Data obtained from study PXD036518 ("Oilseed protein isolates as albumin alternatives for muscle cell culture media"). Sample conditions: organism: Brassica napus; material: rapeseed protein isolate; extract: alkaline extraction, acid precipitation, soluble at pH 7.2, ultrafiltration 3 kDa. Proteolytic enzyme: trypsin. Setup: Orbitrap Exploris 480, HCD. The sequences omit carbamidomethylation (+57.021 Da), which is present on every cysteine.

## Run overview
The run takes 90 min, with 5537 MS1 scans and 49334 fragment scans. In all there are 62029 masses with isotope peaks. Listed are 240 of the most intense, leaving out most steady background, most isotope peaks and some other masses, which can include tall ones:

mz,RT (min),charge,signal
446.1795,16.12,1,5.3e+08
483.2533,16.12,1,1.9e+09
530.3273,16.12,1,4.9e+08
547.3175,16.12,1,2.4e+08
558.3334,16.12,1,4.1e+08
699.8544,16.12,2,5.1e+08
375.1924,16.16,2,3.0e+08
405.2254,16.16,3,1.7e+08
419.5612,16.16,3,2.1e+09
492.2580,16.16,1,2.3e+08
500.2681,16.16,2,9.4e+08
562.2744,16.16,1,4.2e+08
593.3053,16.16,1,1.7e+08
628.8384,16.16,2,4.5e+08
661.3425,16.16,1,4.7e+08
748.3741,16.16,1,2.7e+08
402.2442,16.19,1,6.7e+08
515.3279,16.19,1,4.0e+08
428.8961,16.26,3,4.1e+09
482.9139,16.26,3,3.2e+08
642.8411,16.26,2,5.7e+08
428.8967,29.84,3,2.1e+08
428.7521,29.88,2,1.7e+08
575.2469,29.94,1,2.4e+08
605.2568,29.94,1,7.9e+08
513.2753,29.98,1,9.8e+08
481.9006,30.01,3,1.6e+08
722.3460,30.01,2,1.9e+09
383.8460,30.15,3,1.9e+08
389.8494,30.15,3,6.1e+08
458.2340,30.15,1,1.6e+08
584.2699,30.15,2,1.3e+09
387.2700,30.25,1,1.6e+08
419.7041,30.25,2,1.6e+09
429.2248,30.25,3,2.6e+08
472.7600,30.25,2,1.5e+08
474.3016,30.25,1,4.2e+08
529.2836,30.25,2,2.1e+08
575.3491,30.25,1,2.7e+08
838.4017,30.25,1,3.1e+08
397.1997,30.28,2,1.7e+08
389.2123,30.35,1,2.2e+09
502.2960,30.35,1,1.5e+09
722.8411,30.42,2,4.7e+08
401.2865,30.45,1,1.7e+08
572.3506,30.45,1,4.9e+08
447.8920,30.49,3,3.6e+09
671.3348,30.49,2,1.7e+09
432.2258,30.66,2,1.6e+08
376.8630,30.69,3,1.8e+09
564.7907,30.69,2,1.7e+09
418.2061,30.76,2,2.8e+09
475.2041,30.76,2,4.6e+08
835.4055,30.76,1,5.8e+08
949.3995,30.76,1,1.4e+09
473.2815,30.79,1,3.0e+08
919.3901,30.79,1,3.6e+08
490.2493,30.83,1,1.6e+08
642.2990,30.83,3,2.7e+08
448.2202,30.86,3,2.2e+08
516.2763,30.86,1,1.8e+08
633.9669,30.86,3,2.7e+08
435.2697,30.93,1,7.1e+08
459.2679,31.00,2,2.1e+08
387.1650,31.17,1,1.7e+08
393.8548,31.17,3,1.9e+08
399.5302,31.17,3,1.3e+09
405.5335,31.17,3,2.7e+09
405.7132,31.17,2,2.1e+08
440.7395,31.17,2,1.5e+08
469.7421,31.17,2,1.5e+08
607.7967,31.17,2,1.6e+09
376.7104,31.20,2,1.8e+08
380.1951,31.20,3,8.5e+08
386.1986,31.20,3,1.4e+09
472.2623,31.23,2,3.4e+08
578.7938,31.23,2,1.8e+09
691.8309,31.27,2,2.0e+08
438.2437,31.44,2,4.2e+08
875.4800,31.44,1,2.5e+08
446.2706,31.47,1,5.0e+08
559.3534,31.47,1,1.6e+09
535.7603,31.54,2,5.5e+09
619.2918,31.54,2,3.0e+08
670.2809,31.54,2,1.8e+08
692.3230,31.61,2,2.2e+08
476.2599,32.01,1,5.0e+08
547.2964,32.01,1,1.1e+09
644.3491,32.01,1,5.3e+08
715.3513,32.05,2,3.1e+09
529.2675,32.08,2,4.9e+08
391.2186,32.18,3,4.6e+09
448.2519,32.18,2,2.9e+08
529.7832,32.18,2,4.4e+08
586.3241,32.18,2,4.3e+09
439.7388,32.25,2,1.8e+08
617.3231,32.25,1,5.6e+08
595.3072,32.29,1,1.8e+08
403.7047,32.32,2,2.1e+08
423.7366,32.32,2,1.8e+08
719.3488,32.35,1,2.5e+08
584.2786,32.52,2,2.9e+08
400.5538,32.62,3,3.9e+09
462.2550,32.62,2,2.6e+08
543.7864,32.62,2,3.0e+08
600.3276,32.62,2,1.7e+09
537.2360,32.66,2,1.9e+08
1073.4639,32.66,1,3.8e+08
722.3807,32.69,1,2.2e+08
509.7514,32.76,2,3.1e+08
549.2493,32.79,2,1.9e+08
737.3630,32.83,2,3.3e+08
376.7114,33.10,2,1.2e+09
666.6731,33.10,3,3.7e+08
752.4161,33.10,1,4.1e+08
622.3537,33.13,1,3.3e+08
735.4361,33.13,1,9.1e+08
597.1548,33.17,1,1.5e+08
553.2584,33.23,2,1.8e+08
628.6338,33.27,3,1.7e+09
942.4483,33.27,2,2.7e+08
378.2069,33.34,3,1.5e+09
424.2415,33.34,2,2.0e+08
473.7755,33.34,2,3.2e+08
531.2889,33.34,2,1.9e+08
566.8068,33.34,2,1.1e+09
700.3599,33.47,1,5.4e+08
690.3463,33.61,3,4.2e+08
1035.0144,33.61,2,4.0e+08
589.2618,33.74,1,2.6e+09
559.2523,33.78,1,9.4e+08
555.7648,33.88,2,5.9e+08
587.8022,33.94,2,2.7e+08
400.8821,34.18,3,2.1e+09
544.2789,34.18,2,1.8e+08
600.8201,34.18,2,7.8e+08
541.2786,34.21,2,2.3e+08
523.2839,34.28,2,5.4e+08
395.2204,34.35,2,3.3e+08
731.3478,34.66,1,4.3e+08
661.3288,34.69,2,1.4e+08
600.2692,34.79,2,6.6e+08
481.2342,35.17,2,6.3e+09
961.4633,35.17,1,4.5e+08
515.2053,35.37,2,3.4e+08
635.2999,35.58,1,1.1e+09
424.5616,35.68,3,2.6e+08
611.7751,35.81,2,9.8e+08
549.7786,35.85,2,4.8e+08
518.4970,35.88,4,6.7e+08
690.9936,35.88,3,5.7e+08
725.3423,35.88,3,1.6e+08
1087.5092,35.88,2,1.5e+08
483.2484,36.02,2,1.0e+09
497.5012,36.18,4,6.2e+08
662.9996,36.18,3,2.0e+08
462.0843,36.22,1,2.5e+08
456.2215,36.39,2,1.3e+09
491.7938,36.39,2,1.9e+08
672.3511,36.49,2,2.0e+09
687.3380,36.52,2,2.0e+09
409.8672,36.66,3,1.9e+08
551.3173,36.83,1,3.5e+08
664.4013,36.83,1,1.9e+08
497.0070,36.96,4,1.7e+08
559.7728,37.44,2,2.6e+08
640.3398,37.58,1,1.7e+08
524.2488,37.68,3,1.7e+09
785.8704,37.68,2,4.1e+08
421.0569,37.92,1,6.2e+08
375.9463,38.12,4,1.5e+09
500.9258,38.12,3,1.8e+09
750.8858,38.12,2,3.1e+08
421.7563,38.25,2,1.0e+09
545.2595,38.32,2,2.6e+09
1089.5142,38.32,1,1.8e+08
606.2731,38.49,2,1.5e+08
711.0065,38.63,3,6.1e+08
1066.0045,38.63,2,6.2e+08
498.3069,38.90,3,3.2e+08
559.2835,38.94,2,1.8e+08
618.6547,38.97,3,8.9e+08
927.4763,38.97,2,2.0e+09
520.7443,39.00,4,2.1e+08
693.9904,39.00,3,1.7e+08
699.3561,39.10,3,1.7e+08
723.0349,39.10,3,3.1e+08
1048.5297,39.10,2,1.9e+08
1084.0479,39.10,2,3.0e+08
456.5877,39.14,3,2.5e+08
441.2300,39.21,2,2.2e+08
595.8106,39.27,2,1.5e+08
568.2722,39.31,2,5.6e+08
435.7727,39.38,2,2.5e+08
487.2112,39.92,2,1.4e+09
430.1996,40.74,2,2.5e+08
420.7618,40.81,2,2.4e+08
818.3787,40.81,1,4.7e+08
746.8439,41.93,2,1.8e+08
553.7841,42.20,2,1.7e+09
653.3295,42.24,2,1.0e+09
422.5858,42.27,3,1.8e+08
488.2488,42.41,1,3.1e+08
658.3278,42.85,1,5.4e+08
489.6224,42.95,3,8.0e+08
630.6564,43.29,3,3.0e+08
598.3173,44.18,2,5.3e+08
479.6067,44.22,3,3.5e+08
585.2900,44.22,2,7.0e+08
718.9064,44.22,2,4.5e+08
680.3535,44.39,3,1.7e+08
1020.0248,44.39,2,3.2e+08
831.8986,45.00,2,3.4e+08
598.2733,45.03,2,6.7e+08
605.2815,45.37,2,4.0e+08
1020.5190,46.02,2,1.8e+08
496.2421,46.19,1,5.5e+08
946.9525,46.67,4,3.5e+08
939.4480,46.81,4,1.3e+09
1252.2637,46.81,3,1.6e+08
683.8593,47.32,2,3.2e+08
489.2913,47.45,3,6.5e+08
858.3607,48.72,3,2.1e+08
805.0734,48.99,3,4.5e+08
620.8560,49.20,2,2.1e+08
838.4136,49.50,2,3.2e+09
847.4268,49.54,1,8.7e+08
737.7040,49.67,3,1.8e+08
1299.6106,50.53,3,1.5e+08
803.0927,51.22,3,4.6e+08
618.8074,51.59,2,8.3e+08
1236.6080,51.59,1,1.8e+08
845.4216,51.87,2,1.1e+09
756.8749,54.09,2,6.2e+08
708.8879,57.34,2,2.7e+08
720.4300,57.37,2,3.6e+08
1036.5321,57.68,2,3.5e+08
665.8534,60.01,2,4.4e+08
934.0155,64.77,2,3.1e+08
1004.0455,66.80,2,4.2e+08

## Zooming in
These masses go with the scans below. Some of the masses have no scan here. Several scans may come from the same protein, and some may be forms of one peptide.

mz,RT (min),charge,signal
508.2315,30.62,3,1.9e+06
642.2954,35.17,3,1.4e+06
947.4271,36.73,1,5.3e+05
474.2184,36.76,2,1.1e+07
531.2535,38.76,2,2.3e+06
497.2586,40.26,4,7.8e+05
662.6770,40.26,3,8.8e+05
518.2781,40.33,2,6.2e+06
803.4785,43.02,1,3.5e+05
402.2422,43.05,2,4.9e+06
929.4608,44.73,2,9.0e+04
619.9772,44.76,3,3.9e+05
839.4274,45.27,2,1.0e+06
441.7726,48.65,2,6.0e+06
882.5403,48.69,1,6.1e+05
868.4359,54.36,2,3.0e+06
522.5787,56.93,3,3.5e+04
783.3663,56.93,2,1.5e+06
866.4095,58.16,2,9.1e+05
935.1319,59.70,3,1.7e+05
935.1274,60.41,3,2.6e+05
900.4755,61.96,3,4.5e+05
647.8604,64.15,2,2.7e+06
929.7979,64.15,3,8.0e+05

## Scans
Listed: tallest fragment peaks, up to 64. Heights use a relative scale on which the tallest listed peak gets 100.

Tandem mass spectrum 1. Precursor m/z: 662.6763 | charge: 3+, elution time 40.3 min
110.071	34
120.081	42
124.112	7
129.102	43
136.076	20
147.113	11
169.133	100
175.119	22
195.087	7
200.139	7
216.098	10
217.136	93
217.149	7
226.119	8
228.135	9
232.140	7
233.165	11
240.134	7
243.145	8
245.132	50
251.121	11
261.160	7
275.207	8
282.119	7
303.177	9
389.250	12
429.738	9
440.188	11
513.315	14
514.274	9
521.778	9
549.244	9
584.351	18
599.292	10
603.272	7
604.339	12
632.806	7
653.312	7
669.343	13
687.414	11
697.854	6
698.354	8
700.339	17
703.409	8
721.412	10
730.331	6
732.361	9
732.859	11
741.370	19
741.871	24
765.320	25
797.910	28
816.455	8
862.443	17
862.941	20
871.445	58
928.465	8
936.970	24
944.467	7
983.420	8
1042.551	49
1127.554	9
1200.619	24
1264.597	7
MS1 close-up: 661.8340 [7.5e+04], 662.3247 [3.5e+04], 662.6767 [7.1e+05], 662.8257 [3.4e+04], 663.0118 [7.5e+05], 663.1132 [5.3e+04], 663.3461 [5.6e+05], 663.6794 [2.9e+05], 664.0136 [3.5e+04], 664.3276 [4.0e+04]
Marked peaks:
y1 +K: 147.113
y2 +K: 275.207
y3 +N: 389.250
y6 +NAL: 687.414
y7 +E: 816.455
y9 +PE: 1042.551
y9^2: 521.778
y11 +GT: 1200.619
y12^2 +H: 669.343
y13^2 +G: 697.854
y14^2 +S: 741.370
y15^2 +L: 797.910
y16^2 +F: 871.445
y17^2 +M: 936.970
b2 +LM: 245.132
b9: 944.467
y1-18: 129.102
y8-17: 928.465
y14-18^2: 732.361
y14-17^2: 732.859
y16-18^2: 862.443
a2: 217.136
GH internal: 195.087
LN-28 internal: 200.139
LN internal: 228.135
FL-28 internal: 233.165
NK internal: 243.145
FL internal: 261.160
SGH internal: 282.119
imm(H): 110.071
imm(F): 120.081
y13^2 M+1: 698.354
y14^2 M+1: 741.871
y16-18^2 M+1: 862.941
Possible peptides: {"LMFLSGHGTPEENALNKK": 0.99}

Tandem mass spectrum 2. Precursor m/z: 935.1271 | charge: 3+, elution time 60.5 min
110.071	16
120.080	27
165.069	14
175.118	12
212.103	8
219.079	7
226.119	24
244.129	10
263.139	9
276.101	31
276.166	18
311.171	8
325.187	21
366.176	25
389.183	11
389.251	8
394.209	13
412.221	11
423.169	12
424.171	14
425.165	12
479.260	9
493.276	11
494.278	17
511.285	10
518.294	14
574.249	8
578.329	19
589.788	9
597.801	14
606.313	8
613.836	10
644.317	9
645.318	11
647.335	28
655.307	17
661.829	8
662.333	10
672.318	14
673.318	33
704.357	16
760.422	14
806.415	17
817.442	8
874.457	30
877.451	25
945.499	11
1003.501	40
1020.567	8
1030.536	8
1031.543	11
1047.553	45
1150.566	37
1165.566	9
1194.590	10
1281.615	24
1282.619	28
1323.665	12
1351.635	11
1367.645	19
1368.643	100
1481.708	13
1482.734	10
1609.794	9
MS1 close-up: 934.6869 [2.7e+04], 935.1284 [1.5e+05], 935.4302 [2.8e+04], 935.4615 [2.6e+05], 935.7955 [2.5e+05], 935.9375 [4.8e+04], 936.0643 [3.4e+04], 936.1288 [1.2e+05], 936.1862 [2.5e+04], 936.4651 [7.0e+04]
Marked peaks:
y1 +R: 175.118
y2 +T: 276.166
y3 +I: 389.251
y4 +E: 518.294
y5 +E: 647.335
y6 +I: 760.422
y7 +N: 874.457
y8 +E: 1003.501
y9 +F: 1150.566
y10 +M: 1281.615
y11 +S: 1368.643
y13 +QI: 1609.794
b3 +LDH: 366.176
b4 +L: 479.260
b5 +V: 578.329
b7 +NN: 806.415
b8 +A: 877.451
b10 +GI: 1047.553
b11 +M(ox): 1194.590
b11^2: 597.801
b12^2 +Q: 661.829
b10-17: 1030.536
SM internal: 219.079
M(ox)Q internal: 276.101
IM(ox)Q internal: 389.183
imm(H): 110.071
imm(F): 120.080
b12^2 M+1: 662.333
y10 M+1: 1282.619
Possible peptides: {"LDHLVNNAGIM(ox)QISMFENIEEITR": 0.99}

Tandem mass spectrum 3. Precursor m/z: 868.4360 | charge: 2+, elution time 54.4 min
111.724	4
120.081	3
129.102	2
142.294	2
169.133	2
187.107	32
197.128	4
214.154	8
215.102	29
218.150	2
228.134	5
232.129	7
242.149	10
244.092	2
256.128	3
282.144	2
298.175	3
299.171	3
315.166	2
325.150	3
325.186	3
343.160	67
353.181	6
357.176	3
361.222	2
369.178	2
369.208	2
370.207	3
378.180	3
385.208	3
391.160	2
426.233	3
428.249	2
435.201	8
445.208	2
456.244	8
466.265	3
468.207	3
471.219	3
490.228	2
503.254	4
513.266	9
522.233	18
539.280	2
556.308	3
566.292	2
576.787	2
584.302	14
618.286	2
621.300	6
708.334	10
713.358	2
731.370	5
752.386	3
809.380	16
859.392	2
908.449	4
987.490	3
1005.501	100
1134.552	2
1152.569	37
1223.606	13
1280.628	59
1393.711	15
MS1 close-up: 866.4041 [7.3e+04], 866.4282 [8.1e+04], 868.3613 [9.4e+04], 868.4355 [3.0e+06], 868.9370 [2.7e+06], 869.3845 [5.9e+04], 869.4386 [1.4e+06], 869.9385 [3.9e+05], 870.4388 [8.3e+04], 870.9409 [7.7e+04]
Marked peaks:
y2 +AK: 218.150
y3 +C: 378.180
y4 +G: 435.201
y5 +S: 522.233
y6 +V: 621.300
y7 +S: 708.334
y8 +T: 809.380
y9 +V: 908.449
y10 +P: 1005.501
y10^2: 503.254
y11 +F: 1152.569
y11^2: 576.787
y12 +A: 1223.606
y13 +G: 1280.628
y14 +I: 1393.711
b2 +DV: 215.102
b3 +Q: 343.160
b4 +I: 456.244
b5 +G: 513.266
b6 +A: 584.302
b7 +F: 731.370
y1-18: 129.102
y10-18: 987.490
y11-18: 1134.552
y15-18^2: 752.386
b3-18: 325.150
b6-18: 566.292
b7-18: 713.358
a2: 187.107
a3: 315.166
a4: 428.249
a6: 556.308
PV-28 internal: 169.133
PV internal: 197.128
QI-28 internal: 214.154
VQ internal: 228.134
QI internal: 242.149
PVT internal: 298.175
QIG internal: 299.171
QIGA internal: 370.207
PVTS internal: 385.208
imm(F): 120.081
Possible peptides: {"DVQIGAFPVTSVSGCAK": 0.99}

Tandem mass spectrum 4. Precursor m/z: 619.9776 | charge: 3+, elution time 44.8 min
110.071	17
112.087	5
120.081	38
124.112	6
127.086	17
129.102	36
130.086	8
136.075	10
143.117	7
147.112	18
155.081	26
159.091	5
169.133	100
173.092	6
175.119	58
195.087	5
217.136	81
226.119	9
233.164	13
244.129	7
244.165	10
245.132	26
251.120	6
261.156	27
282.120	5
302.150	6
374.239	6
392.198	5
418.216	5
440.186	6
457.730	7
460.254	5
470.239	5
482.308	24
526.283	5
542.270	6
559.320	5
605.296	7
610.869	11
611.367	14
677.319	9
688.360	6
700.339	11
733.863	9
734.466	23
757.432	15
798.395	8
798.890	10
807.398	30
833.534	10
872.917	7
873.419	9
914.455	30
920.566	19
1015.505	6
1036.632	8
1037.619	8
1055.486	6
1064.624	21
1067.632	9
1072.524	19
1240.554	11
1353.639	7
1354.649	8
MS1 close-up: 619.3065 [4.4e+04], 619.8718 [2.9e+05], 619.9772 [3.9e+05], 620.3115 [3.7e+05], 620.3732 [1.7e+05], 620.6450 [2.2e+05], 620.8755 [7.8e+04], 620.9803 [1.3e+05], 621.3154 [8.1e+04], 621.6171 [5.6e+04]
Against scan 1, this peptide measures about 128.10 Da lighter. The peaks in common include scan 1's b2 and y1. Shifted by that mass, divided by the ion's charge: scan 1's y3 to 261.156 (y2 here), y6 to 559.320 (y5 here), y7 to 688.360 (y6 here), y9 to 914.455 (y8 here), y9^2 to 457.730 (y8^2 here).
Marked peaks:
y1 +K: 147.112
y2 +N: 261.156
y3 +L: 374.239
y5 +NA: 559.320
y6 +E: 688.360
y8 +PE: 914.455
y8^2: 457.730
y9 +T: 1015.505
y10 +G: 1072.524
y11^2 +H: 605.296
y13 +SG: 1353.639
y13^2: 677.319
y14^2 +L: 733.863
y15^2 +F: 807.398
y16^2 +M: 872.917
b2 +LM: 245.132
b3 +F: 392.198
y1-18: 129.102
y1-17: 130.086
y2-17: 244.129
y10-17: 1055.486
y15-18^2: 798.395
y15-17^2: 798.890
a2: 217.136
GH internal: 195.087
SGH internal: 282.120
imm(H): 110.071
imm(F): 120.081
y16^2 M+1: 873.419
y13 M+1: 1354.649
Possible peptides: {"LMFLSGHGTPEENALNK": 0.99}

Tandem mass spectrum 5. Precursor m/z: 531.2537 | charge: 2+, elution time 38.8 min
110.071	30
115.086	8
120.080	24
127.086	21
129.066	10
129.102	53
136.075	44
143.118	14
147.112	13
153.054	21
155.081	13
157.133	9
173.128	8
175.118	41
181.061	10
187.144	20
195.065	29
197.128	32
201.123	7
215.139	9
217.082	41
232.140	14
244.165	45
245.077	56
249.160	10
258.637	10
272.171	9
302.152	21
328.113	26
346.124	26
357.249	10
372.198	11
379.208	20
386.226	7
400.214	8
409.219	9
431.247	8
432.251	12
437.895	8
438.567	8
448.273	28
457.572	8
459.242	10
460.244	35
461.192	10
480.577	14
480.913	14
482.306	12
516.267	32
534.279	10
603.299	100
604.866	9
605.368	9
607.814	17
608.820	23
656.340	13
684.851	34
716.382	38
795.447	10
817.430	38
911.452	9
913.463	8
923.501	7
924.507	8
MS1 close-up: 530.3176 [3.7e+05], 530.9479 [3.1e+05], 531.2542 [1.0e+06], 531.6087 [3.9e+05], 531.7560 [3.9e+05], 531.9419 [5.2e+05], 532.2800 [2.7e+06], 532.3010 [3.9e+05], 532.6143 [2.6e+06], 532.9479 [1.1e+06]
Marked peaks:
y1 +R: 175.118
y2 +G: 232.140
y3 +F: 379.208
y4 +H: 516.267
y4^2: 258.637
y5 +S: 603.299
y5^2: 302.152
y6 +I: 716.382
y7 +T: 817.430
y7^2: 409.219
b2 +DE: 245.077
b3 +T: 346.124
y7-18^2: 400.214
b3-18: 328.113
a2: 217.082
IS-28 internal: 173.128
TI-28 internal: 187.144
TI-18 internal: 197.128
IS internal: 201.123
TI internal: 215.139
imm(H): 110.071
imm(F): 120.080
Possible peptides: {"DETISHFGR": 0.99}

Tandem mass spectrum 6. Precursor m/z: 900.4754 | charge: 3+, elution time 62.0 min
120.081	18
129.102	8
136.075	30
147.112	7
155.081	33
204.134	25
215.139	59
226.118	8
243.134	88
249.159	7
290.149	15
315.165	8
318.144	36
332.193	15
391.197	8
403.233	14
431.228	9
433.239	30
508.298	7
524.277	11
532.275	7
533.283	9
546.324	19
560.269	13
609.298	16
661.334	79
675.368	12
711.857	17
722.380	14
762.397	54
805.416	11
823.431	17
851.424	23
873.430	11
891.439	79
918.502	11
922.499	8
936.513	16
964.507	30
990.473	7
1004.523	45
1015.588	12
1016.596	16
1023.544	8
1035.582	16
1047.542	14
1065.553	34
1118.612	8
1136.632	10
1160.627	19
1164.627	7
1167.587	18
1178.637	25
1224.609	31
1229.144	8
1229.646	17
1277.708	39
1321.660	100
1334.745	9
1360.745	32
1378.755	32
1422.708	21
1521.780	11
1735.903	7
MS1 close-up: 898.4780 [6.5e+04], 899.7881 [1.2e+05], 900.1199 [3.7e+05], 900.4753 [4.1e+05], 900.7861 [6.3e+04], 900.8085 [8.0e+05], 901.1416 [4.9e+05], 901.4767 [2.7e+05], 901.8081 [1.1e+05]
Marked peaks:
y1 +K: 147.112
y2 +G: 204.134
y3 +Q: 332.193
y4 +T: 433.239
y5 +L: 546.324
y6 +E: 675.368
y7 +S: 762.397
y8 +E: 891.439
y9 +I: 1004.523
y10 +Y: 1167.587
y11 +G: 1224.609
y12 +P: 1321.660
y12^2: 661.334
y13 +T: 1422.708
y13^2: 711.857
y14 +V: 1521.780
y16 +TI: 1735.903
y23^2: 1229.144
b2 +IE: 243.134
b8: 851.424
b9 +I: 964.507
b10 +T: 1065.553
b10^2: 533.283
b11 +I: 1178.637
b12 +V: 1277.708
b13 +T: 1378.755
y1-18: 129.102
y3-17: 315.165
y8-18: 873.430
b10-18: 1047.542
b10-18^2: 524.277
b11-18: 1160.627
b13-18: 1360.745
a2: 215.139
a8: 823.431
a9: 936.513
PG internal: 155.081
PGY internal: 318.144
PGYI internal: 431.228
PGYIE internal: 560.269
imm(Y): 136.075
y23^2 M+1: 1229.646
Possible peptides: {"IELGSDVHITIVTPGYIESELTQGK": 0.99}

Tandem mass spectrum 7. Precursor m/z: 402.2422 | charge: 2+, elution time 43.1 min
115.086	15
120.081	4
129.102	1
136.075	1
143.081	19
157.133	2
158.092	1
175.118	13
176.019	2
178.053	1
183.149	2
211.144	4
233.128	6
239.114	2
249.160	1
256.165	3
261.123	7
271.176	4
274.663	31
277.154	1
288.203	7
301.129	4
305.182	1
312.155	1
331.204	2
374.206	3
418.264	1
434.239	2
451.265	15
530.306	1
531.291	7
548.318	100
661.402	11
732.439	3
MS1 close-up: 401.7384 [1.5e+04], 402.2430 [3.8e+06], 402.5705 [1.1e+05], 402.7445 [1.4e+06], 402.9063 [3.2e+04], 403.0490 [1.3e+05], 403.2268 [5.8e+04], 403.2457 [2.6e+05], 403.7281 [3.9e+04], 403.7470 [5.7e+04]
Marked peaks:
y1 +R: 175.118
y2 +L: 288.203
y3 +Y: 451.265
y4 +P: 548.318
y4^2: 274.663
y5 +L: 661.402
y5^2: 331.204
y6 +A: 732.439
b2 +AA: 143.081
b3 +L: 256.165
y1-17: 158.092
y2-17: 271.176
y3-17: 434.239
y4-18: 530.306
y4-17: 531.291
a2: 115.086
LP-28 internal: 183.149
LP internal: 211.144
PY-28 internal: 233.128
YL-28 internal: 249.160
PY internal: 261.123
YL internal: 277.154
LPY internal: 374.206
imm(Y): 136.075
Possible peptides: {"AALPYLR": 0.99}

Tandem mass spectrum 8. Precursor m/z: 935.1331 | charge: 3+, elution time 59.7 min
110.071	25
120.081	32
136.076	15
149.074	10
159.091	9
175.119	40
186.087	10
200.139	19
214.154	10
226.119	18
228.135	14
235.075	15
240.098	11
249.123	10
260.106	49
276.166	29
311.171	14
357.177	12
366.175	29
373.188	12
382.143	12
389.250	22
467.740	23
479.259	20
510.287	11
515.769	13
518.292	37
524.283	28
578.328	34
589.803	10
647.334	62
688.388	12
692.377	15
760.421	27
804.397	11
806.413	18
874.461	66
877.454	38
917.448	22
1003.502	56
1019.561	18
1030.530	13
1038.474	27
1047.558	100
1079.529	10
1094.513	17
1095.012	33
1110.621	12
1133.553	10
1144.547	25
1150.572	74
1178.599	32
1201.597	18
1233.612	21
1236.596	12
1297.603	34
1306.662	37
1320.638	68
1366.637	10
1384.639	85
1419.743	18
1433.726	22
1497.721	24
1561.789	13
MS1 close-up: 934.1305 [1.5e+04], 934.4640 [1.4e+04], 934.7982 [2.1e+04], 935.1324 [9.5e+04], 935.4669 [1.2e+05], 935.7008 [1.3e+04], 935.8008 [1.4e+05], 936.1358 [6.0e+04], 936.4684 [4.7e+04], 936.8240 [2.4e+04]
Same precursor as scan 2. A modification may sit on another residue here, which would move the fragments between the two sites. The peaks in common include that scan's y2, y3, y4, y5, y6, y7, y8 and y9.
Marked peaks:
y1 +R: 175.119
y2 +T: 276.166
y3 +I: 389.250
y4 +E: 518.292
y5 +E: 647.334
y6 +I: 760.421
y7 +N: 874.461
y8 +E: 1003.502
y9 +F: 1150.572
y10 +M(ox): 1297.603
y11 +S: 1384.639
y12 +I: 1497.721
b3 +LDH: 366.175
b4 +L: 479.259
b5 +V: 578.328
b6 +N: 692.377
b7 +N: 806.413
b8 +A: 877.454
b9^2 +G: 467.740
b10 +I: 1047.558
b10^2: 524.283
b11 +M: 1178.599
b11^2: 589.803
b12 +Q: 1306.662
b13 +I: 1419.743
y9-17: 1133.553
y10-64: 1233.612
y11-64: 1320.638
y11-18: 1366.637
y12-64: 1433.726
y13-64: 1561.789
y13-18^2: 804.397
b9-17: 917.448
b10-17: 1030.530
b10-17^2: 515.769
a10: 1019.561
NA internal: 186.087
NI-28 internal: 200.139
NI internal: 228.135
SM(ox) internal: 235.075
MQ internal: 260.106
ENI internal: 357.177
IMQ internal: 373.188
SM(ox)F internal: 382.143
imm(H): 110.071
imm(F): 120.081
Possible peptides: {"LDHLVNNAGIMQISM(ox)FENIEEITR": 0.99}

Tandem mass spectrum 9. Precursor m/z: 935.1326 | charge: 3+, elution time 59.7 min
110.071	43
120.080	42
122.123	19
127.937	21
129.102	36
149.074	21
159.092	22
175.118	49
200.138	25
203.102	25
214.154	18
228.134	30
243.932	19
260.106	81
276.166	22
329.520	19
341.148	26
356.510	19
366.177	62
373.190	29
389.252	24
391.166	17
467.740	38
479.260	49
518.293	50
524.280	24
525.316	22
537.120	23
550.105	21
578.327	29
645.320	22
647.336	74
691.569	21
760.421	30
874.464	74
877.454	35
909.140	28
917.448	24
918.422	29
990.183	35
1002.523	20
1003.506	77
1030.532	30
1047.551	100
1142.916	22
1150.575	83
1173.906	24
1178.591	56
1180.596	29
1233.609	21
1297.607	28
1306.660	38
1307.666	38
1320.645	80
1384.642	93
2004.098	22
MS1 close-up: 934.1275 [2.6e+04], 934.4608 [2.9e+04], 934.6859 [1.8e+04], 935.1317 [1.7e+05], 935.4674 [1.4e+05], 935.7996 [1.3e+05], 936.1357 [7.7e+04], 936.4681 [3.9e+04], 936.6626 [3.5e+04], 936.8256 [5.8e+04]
Same precursor as scan 8 and at about the same time. Shared peaks include scan 8's y4, y5, y6, y7, y8, y9, y10 and y11.
Marked peaks:
y1 +R: 175.118
y2 +T: 276.166
y3 +I: 389.252
y4 +E: 518.293
y5 +E: 647.336
y6 +I: 760.421
y7 +N: 874.464
y8 +E: 1003.506
y9 +F: 1150.575
y10 +M(ox): 1297.607
y11 +S: 1384.642
b3 +LDH: 366.177
b4 +L: 479.260
b5 +V: 578.327
b8 +NNA: 877.454
b9^2 +G: 467.740
b10 +I: 1047.551
b10^2: 524.280
b11 +M: 1178.591
b12 +Q: 1306.660
y10-64: 1233.609
y11-64: 1320.645
b9-17: 917.448
b10-17: 1030.532
b12-17^2: 645.320
NI-28 internal: 200.138
NI internal: 228.134
MQ internal: 260.106
IMQ internal: 373.190
imm(H): 110.071
imm(F): 120.080
b12 M+1: 1307.666
Possible peptides: {"LDHLVNNAGIMQISM(ox)FENIEEITR": 0.99}

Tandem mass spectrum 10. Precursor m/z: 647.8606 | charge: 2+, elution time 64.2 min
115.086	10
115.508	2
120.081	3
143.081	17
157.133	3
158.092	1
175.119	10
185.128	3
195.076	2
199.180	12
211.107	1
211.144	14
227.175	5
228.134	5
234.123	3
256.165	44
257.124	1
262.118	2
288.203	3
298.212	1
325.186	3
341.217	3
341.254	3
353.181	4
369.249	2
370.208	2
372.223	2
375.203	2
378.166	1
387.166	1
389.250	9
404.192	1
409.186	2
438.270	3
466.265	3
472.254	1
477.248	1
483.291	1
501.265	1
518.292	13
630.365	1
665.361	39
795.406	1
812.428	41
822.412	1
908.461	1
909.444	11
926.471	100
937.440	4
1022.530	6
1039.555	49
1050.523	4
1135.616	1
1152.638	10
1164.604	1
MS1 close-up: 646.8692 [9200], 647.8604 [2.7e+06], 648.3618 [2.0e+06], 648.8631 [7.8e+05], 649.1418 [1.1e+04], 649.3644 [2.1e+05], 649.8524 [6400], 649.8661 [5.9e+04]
Marked peaks:
y1 +R: 175.119
y2 +L: 288.203
y3 +T: 389.250
y4 +E: 518.292
y5 +F: 665.361
y6 +F: 812.428
y7 +N: 926.471
y8 +L: 1039.555
y9 +L: 1152.638
b2 +AA: 143.081
b3 +L: 256.165
b4 +L: 369.249
b5 +N: 483.291
b6 +F: 630.365
y1-17: 158.092
y3-17: 372.223
y4-17: 501.265
y6-17: 795.406
y7-18: 908.461
y7-17: 909.444
y8-17: 1022.530
y9-17: 1135.616
b5-17: 466.265
a2: 115.086
a4: 341.254
AL-28 internal: 157.133
AL internal: 185.128
LL-28 internal: 199.180
LL internal: 227.175
LN internal: 228.134
NF-28 internal: 234.123
NF internal: 262.118
ALL internal: 298.212
LLN internal: 341.217
LNF internal: 375.203
FET internal: 378.166
NFF internal: 409.186
imm(F): 120.081
Possible peptides: {"AALLNFFETLR": 0.99}

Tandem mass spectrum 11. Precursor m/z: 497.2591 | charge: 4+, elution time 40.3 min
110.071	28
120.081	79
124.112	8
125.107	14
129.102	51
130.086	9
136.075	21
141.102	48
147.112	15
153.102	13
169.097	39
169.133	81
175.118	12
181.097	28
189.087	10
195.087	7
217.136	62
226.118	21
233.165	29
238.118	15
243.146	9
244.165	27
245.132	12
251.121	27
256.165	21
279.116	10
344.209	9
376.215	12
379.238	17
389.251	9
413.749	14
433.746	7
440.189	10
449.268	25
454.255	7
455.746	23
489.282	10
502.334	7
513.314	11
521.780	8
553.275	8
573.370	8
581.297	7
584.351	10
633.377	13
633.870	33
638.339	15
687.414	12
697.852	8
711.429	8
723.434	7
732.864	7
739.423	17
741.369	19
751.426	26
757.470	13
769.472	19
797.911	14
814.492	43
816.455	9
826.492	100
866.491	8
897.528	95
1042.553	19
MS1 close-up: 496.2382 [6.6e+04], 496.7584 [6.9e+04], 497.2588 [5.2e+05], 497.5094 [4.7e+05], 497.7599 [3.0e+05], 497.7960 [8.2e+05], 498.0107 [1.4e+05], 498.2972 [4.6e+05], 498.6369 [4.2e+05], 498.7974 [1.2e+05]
The same neutral mass as scan 1, in a different charge state and at about the same time. Shared peaks include scan 1's y3, y6, y7, y9, y9^2, y13^2, y14^2 and y15^2.
Marked peaks:
y1 +K: 147.112
y3 +NK: 389.251
y4 +L: 502.334
y5 +A: 573.370
y6 +N: 687.414
y6^2: 344.209
y7 +E: 816.455
y9 +PE: 1042.553
y9^2: 521.780
y13^2: 697.852
y14^2 +S: 741.369
y15^2 +L: 797.911
y16^3 +F: 581.297
b2 +LM: 245.132
y1-18: 129.102
y1-17: 130.086
y14-17^2: 732.864
a2: 217.136
imm(H): 110.071
imm(F): 120.081
Possible peptides: {"LMFLSGHGTPEENALNKK": 0.99}

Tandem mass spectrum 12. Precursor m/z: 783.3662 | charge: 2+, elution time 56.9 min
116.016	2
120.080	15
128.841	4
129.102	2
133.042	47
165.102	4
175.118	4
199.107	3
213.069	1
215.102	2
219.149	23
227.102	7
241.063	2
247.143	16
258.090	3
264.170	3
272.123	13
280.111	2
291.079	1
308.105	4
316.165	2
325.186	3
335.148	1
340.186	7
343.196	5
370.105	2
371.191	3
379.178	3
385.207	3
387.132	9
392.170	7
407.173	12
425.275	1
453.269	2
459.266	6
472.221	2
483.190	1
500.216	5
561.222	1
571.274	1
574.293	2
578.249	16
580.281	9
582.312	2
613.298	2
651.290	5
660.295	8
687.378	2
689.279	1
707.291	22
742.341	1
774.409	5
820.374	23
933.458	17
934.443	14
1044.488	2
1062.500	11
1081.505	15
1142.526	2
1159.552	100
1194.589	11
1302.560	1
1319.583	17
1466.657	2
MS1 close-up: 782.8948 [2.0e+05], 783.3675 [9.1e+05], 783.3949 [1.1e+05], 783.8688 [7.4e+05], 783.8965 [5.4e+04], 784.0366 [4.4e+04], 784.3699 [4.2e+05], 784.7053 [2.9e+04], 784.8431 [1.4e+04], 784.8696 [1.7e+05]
Marked peaks:
y1 +R: 175.118
y2 +C: 335.148
y3 +G: 392.170
y4 +W: 578.249
y5 +E: 707.291
y6 +I: 820.374
y7 +L: 933.458
y8 +E: 1062.500
y9 +P: 1159.552
y9^2: 580.281
y10 +C: 1319.583
y10^2: 660.295
y11 +F: 1466.657
b2 +VF: 247.143
b3 +C: 407.173
y4-17: 561.222
y5-18: 689.279
y8-18: 1044.488
y9-17: 1142.526
y9-18^2: 571.274
y10-17: 1302.560
y10-18^2: 651.290
a2: 219.149
a3: 379.178
PE-28 internal: 199.107
PE internal: 227.102
CP internal: 258.090
FC-28 internal: 280.111
FC internal: 308.105
PEL internal: 340.186
CPE internal: 387.132
PELI internal: 453.269
CPEL internal: 500.216
PELIE internal: 582.312
imm(F): 120.080
imm(C(cam)): 133.042
Possible peptides: {"VFCPELIEWGCR": 0.99}

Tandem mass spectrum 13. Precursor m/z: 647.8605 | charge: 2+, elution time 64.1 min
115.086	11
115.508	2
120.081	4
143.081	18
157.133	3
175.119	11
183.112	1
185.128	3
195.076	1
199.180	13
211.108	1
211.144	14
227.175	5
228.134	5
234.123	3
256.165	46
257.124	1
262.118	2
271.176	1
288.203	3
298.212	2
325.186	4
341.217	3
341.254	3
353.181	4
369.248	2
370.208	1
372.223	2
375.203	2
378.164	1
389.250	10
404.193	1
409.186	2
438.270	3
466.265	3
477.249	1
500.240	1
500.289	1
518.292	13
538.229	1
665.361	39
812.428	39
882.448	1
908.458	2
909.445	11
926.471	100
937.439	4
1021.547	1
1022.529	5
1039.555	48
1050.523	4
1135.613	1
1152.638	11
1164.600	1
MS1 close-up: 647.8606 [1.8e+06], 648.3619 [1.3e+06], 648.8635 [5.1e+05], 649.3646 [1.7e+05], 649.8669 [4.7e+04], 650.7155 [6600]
Same precursor as scan 10 and at about the same time. Recurring here: scan 10's y2, y3, y4, y5, y6, y7, y8 and y9.
Marked peaks:
y1 +R: 175.119
y2 +L: 288.203
y3 +T: 389.250
y4 +E: 518.292
y5 +F: 665.361
y6 +F: 812.428
y7 +N: 926.471
y8 +L: 1039.555
y9 +L: 1152.638
b2 +AA: 143.081
b3 +L: 256.165
b4 +L: 369.248
y2-17: 271.176
y3-17: 372.223
y7-18: 908.458
y7-17: 909.445
y8-18: 1021.547
y8-17: 1022.529
y9-17: 1135.613
b5-17: 466.265
a2: 115.086
a4: 341.254
AL-28 internal: 157.133
AL internal: 185.128
LL-28 internal: 199.180
LL internal: 227.175
LN internal: 228.134
NF-28 internal: 234.123
NF internal: 262.118
ALL internal: 298.212
LLN internal: 341.217
LNF internal: 375.203
FET internal: 378.164
NFF internal: 409.186
NFFE internal: 538.229
imm(F): 120.081
Possible peptides: {"AALLNFFETLR": 0.99}

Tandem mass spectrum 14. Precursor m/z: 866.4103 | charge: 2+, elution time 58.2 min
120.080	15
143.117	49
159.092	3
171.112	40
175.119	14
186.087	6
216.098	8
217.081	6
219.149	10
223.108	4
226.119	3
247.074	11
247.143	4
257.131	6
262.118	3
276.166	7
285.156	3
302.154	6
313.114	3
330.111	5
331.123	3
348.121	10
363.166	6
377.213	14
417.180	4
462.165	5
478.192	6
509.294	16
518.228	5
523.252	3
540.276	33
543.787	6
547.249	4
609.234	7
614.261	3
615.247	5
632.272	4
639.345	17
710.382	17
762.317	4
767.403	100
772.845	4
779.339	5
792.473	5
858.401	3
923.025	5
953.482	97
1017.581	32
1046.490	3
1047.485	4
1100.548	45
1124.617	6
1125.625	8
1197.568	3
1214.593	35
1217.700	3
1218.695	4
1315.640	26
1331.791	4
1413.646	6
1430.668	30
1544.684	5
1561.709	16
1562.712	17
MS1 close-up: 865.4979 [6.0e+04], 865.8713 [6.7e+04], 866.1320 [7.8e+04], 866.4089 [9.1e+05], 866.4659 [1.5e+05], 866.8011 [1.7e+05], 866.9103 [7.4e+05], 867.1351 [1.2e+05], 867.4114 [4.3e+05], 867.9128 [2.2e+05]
Marked peaks:
y1 +R: 175.119
y2 +T: 276.166
y3 +T: 377.213
y4 +Y: 540.276
y5 +V: 639.345
y6 +A: 710.382
y7 +G: 767.403
y8 +W: 953.482
y9 +F: 1100.548
y10 +N: 1214.593
y11 +T: 1315.640
y12 +D: 1430.668
y13 +M: 1561.709
b2 +AV: 171.112
b3 +M: 302.154
b4 +D: 417.180
b5 +T: 518.228
b6 +N: 632.272
b7 +F: 779.339
y4-17: 523.252
y10-17: 1197.568
y12-17: 1413.646
y13-17: 1544.684
y13-17^2: 772.845
b6-18: 614.261
b6-17: 615.247
b7-17: 762.317
a2: 143.117
TN internal: 216.098
DT internal: 217.081
MD internal: 247.074
NF internal: 262.118
DTN-18 internal: 313.114
MDT-18 internal: 330.111
DTN internal: 331.123
MDT internal: 348.121
TNF internal: 363.166
MDTN internal: 462.165
DTNF internal: 478.192
imm(F): 120.080
imm(W): 159.092
y13 M+1: 1562.712
Possible peptides: {"AVMDTNFWGAVYTTR": 0.99}

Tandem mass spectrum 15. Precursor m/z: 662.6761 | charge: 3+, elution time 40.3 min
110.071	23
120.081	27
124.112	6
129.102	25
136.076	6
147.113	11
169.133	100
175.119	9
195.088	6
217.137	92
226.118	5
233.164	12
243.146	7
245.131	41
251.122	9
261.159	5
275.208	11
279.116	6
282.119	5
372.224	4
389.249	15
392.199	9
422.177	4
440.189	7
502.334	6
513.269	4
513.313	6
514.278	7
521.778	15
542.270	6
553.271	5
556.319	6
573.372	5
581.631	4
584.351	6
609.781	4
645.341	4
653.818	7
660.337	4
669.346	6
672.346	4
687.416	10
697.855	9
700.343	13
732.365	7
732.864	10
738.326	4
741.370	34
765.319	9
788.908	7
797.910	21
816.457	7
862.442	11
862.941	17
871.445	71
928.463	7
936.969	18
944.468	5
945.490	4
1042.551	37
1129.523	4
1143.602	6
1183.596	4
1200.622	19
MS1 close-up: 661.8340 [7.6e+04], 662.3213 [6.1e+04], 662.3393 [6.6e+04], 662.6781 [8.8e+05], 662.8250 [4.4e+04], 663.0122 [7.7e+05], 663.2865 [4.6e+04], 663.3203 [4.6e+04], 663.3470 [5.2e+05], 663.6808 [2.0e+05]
The same precursor as scan 1 and at about the same time. Shared peaks include scan 1's y9^2, y11, y12^2, y13^2, y14^2, y15^2, y16^2 and y17^2.
Marked peaks:
y1 +K: 147.113
y2 +K: 275.208
y3 +N: 389.249
y4 +L: 502.334
y5 +A: 573.372
y6 +N: 687.416
y7 +E: 816.457
y8 +E: 945.490
y9 +P: 1042.551
y9^2: 521.778
y10 +T: 1143.602
y11 +G: 1200.622
y12^2 +H: 669.346
y13^2 +G: 697.855
y14^2 +S: 741.370
y15^2 +L: 797.910
y16^2 +F: 871.445
y17^2 +M: 936.969
b2 +LM: 245.131
b3 +F: 392.199
b9: 944.468
y1-18: 129.102
y3-17: 372.224
y8-17: 928.463
y9-17^2: 513.269
y11-17: 1183.596
y12-18^2: 660.337
y14-18^2: 732.365
y14-17^2: 732.864
y15-18^2: 788.908
y16-18^2: 862.442
y16-17^2: 862.941
a2: 217.137
GH internal: 195.088
FL-28 internal: 233.164
NK internal: 243.146
MF-28 internal: 251.122
FL internal: 261.159
MF internal: 279.116
SGH internal: 282.119
imm(H): 110.071
imm(F): 120.081
Possible peptides: {"LMFLSGHGTPEENALNKK": 0.99}

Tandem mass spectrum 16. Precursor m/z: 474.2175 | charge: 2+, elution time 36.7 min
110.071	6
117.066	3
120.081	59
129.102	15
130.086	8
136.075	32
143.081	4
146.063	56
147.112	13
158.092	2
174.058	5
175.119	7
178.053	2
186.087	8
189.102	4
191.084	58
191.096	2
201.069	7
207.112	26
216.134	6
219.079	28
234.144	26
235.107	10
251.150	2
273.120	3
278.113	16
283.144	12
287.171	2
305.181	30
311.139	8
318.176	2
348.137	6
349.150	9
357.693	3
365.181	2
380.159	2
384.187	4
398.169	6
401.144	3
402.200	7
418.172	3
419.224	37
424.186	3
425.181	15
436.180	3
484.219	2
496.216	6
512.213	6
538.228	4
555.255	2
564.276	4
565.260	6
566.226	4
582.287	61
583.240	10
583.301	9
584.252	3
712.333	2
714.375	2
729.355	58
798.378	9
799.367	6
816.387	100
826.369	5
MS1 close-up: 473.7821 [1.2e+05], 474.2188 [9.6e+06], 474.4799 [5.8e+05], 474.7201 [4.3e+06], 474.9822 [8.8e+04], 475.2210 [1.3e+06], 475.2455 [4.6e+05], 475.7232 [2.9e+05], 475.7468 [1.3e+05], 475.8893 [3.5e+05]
Marked peaks:
y1 +K: 147.112
y2 +S: 234.144
y3 +A: 305.181
y4 +N: 419.224
y5 +Y: 582.287
y6 +F: 729.355
y6^2: 365.181
y7 +S: 816.387
b2 +MS: 219.079
y1-18: 129.102
y1-17: 130.086
y2-18: 216.134
y3-18: 287.171
y4-17: 402.200
y5-18: 564.276
y5-17: 565.260
y6-17: 712.333
y7-18: 798.378
y7-17: 799.367
b2-18: 201.069
b3-18: 348.137
a2: 191.084
NA-28 internal: 158.092
NA internal: 186.087
SF-28 internal: 207.112
SF internal: 235.107
NAS internal: 273.120
YN internal: 278.113
FY-28 internal: 283.144
FY internal: 311.139
YNA internal: 349.150
SFY-18 internal: 380.159
SFY internal: 398.169
FYN internal: 425.181
YNAS internal: 436.180
FYNA internal: 496.216
SFYN internal: 512.213
imm(F): 120.081
imm(Y): 136.075
Possible peptides: {"MSFYNASK": 0.99}

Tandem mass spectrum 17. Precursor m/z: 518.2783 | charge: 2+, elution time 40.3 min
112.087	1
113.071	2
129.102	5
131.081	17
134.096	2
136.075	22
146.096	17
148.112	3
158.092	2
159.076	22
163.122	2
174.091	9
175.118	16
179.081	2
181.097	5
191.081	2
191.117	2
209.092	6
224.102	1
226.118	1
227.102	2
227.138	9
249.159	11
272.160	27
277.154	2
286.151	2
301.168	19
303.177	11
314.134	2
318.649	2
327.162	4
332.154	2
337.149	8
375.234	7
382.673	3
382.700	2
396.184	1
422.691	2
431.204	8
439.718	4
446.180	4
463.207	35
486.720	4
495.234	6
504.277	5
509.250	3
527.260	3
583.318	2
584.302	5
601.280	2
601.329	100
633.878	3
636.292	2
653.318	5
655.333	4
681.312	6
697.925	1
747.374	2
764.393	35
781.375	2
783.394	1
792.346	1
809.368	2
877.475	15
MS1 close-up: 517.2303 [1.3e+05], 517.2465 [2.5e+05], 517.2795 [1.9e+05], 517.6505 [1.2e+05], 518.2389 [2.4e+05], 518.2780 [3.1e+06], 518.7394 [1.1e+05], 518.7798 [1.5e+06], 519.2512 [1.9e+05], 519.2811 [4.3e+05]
Marked peaks:
y1 +R: 175.118
y3 +SI: 375.234
y4 +E: 504.277
y5 +P: 601.329
y5^2: 301.168
y6 +Y: 764.393
y6^2: 382.700
y7 +L: 877.475
b2 +SA: 159.076
b3 +L: 272.160
y1-17: 158.092
y5-18: 583.318
y5-17: 584.302
a2: 131.081
PE-18 internal: 209.092
PE internal: 227.102
LY-28 internal: 249.159
LY internal: 277.154
PES internal: 314.134
imm(R-17): 112.087
imm(Y): 136.075
Possible peptides: {"SALYPESIR": 0.99}

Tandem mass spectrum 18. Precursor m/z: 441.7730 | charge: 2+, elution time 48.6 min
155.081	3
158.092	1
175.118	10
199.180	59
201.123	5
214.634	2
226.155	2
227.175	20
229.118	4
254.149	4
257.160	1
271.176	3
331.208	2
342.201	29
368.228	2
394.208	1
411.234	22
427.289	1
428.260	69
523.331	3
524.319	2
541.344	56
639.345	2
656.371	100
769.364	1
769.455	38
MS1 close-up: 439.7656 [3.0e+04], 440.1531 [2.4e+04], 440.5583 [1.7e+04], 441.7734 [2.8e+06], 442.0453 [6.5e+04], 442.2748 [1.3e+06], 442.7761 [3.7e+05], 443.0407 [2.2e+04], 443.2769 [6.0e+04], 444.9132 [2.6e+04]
Marked peaks:
y1 +R: 175.118
y3 +GV: 331.208
y4 +P: 428.260
y4^2: 214.634
y5 +I: 541.344
y5^2: 271.176
y6 +D: 656.371
y7 +L: 769.455
b2 +IL: 227.175
b3 +D: 342.201
y1-17: 158.092
y2-17: 257.160
y4-17: 411.234
y5-17: 524.319
y6-17: 639.345
a2: 199.180
PG internal: 155.081
LD-28 internal: 201.123
LD internal: 229.118
PGV internal: 254.149
Possible peptides: {"ILDIPGVR": 0.99}

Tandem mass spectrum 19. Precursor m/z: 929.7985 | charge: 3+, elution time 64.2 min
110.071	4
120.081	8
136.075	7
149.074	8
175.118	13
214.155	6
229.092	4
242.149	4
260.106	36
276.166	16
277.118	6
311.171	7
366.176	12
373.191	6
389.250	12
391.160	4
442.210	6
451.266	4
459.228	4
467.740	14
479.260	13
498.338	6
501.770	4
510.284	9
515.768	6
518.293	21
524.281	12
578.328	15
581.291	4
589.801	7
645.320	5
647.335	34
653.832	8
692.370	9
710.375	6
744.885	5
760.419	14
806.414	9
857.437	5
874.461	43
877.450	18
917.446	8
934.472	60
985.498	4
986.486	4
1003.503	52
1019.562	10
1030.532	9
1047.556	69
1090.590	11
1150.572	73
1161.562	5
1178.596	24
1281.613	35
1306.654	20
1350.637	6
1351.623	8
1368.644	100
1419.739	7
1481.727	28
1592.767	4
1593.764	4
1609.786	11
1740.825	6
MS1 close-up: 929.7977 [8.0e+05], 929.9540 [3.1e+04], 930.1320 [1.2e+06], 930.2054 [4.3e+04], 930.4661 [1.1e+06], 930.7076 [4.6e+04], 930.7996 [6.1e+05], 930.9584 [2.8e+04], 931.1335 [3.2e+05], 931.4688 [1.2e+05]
Against scan 2, this peptide measures about 15.99 Da lighter. The peaks in common include that scan's y5, y6, y7, y8, y9, y10, y11 and y13. Shifted by that mass, divided by the ion's charge: scan 2's b11 to 1178.596, b11^2 to 589.801, b12^2 to 653.832.
Marked peaks:
y1 +R: 175.118
y2 +T: 276.166
y3 +I: 389.250
y4 +E: 518.293
y5 +E: 647.335
y6 +I: 760.419
y7 +N: 874.461
y8 +E: 1003.503
y9 +F: 1150.572
y10 +M: 1281.613
y11 +S: 1368.644
y12 +I: 1481.727
y13 +Q: 1609.786
y14 +M: 1740.825
b3 +LDH: 366.176
b4 +L: 479.260
b5 +V: 578.328
b6 +N: 692.370
b7 +N: 806.414
b8 +A: 877.450
b9 +G: 934.472
b9^2: 467.740
b10 +I: 1047.556
b10^2: 524.281
b11 +M: 1178.596
b11^2: 589.801
b12 +Q: 1306.654
b12^2: 653.832
b13 +I: 1419.739
b13^2: 710.375
y7-17: 857.437
y8-18: 985.498
y8-17: 986.486
y11-18: 1350.637
y11-17: 1351.623
y13-17: 1592.767
b9-17: 917.446
b9-17^2: 459.228
b10-17: 1030.532
b10-17^2: 515.768
b11-17: 1161.562
b11-17^2: 581.291
b12-17^2: 645.320
b14-18^2: 744.885
a4: 451.266
a10: 1019.562
QI-28 internal: 214.155
NN internal: 229.092
QI internal: 242.149
MQ internal: 260.106
FE internal: 277.118
IMQ internal: 373.191
FEN internal: 391.160
imm(H): 110.071
imm(F): 120.081
y13-17 M+1: 1593.764
Possible peptides: {"LDHLVNNAGIMQISMFENIEEITR": 0.99}

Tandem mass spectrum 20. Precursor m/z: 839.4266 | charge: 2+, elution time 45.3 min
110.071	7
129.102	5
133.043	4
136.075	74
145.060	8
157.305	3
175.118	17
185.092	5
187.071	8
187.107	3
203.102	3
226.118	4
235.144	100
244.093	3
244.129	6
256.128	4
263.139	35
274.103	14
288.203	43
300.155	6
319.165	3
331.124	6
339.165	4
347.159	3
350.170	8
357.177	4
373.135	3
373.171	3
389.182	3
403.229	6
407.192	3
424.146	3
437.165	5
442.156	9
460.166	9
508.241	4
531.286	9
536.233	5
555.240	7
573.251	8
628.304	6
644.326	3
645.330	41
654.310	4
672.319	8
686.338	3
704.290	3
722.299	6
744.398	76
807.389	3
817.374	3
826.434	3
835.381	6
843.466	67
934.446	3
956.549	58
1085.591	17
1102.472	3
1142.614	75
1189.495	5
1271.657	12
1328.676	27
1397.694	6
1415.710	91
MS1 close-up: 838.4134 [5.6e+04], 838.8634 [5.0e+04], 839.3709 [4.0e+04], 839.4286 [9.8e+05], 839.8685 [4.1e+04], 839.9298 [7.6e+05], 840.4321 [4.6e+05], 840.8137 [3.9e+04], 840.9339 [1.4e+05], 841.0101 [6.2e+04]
Marked peaks:
y1 +R: 175.118
y2 +I: 288.203
y3 +D: 403.229
y4 +Q: 531.286
y5 +N: 645.330
y6 +V: 744.398
y7 +V: 843.466
y8 +L: 956.549
y9 +E: 1085.591
y10 +G: 1142.614
y11 +E: 1271.657
y12 +G: 1328.676
y13 +S: 1415.710
b2 +YV: 263.139
b3 +S: 350.170
b4 +G: 407.192
b5 +E: 536.233
b7 +GE: 722.299
b8 +L: 835.381
b9 +V: 934.446
y5-17: 628.304
y7-17: 826.434
y13-18: 1397.694
b4-18: 389.182
b7-18: 704.290
b8-18: 817.374
a2: 235.144
a5: 508.241
a8: 807.389
SG internal: 145.060
GE internal: 187.071
VS internal: 187.107
VSG-18 internal: 226.118
QD internal: 244.093
VSG internal: 244.129
SGE internal: 274.103
GEL internal: 300.155
SGEG internal: 331.124
QDI internal: 357.177
GEGE internal: 373.135
VSGE internal: 373.171
imm(Y): 136.075
Possible peptides: {"YVSGEGELVVNQDIR": 0.99}

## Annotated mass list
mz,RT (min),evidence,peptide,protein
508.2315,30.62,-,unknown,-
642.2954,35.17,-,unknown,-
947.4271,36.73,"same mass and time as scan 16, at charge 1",MSFYNASK,BnaA02g11570D protein (A0A078FVB8)
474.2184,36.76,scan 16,MSFYNASK,BnaA02g11570D protein (A0A078FVB8)
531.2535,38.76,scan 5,DETISHFGR,BnaA02g11570D protein (A0A078FVB8)
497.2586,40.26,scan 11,LMFLSGHGTPEENALNKK,BnaA02g11570D protein (A0A078FVB8)
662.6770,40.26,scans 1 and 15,LMFLSGHGTPEENALNKK,BnaA02g11570D protein (A0A078FVB8)
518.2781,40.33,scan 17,SALYPESIR,BnaA02g11570D protein (A0A078FVB8)
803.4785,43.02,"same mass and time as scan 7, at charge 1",AALPYLR,BnaA02g11570D protein (A0A078FVB8)
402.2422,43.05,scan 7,AALPYLR,BnaA02g11570D protein (A0A078FVB8)
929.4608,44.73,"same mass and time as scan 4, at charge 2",LMFLSGHGTPEENALNK,BnaA02g11570D protein (A0A078FVB8)
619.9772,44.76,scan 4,LMFLSGHGTPEENALNK,BnaA02g11570D protein (A0A078FVB8)
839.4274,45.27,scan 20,YVSGEGELVVNQDIR,BnaA02g11570D protein (A0A078FVB8)
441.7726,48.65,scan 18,ILDIPGVR,BnaA02g11570D protein (A0A078FVB8)
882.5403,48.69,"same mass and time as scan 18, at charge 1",ILDIPGVR,BnaA02g11570D protein (A0A078FVB8)
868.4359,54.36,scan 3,DVQIGAFPVTSVSGCAK,BnaA02g11570D protein (A0A078FVB8)
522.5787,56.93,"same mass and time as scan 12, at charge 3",VFCPELIEWGCR,BnaA02g11570D protein (A0A078FVB8)
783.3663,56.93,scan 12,VFCPELIEWGCR,BnaA02g11570D protein (A0A078FVB8)
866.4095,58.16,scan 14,AVMDTNFWGAVYTTR,BnaA02g11570D protein (A0A078FVB8)
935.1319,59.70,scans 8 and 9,LDHLVNNAGIMQISM(ox)FENIEEITR,BnaA02g11570D protein (A0A078FVB8)
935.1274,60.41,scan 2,LDHLVNNAGIM(ox)QISMFENIEEITR,BnaA02g11570D protein (A0A078FVB8)
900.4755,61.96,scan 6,IELGSDVHITIVTPGYIESELTQGK,BnaA02g11570D protein (A0A078FVB8)
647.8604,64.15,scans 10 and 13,AALLNFFETLR,BnaA02g11570D protein (A0A078FVB8)
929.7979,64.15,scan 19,LDHLVNNAGIMQISMFENIEEITR,BnaA02g11570D protein (A0A078FVB8)

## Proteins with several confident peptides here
- Scans 1, 2, 3, 4, 5, 6, 7, 8, 9, 10, 11, 12, 13, 14, 15, 16, 17, 18, 19 and 20: 14 peptides of BnaA02g11570D protein (BnaA02g11570D, A0A078FVB8). These scans cover residues 117-149, 152-173, 194-269 and 296-342 of its 349 residues.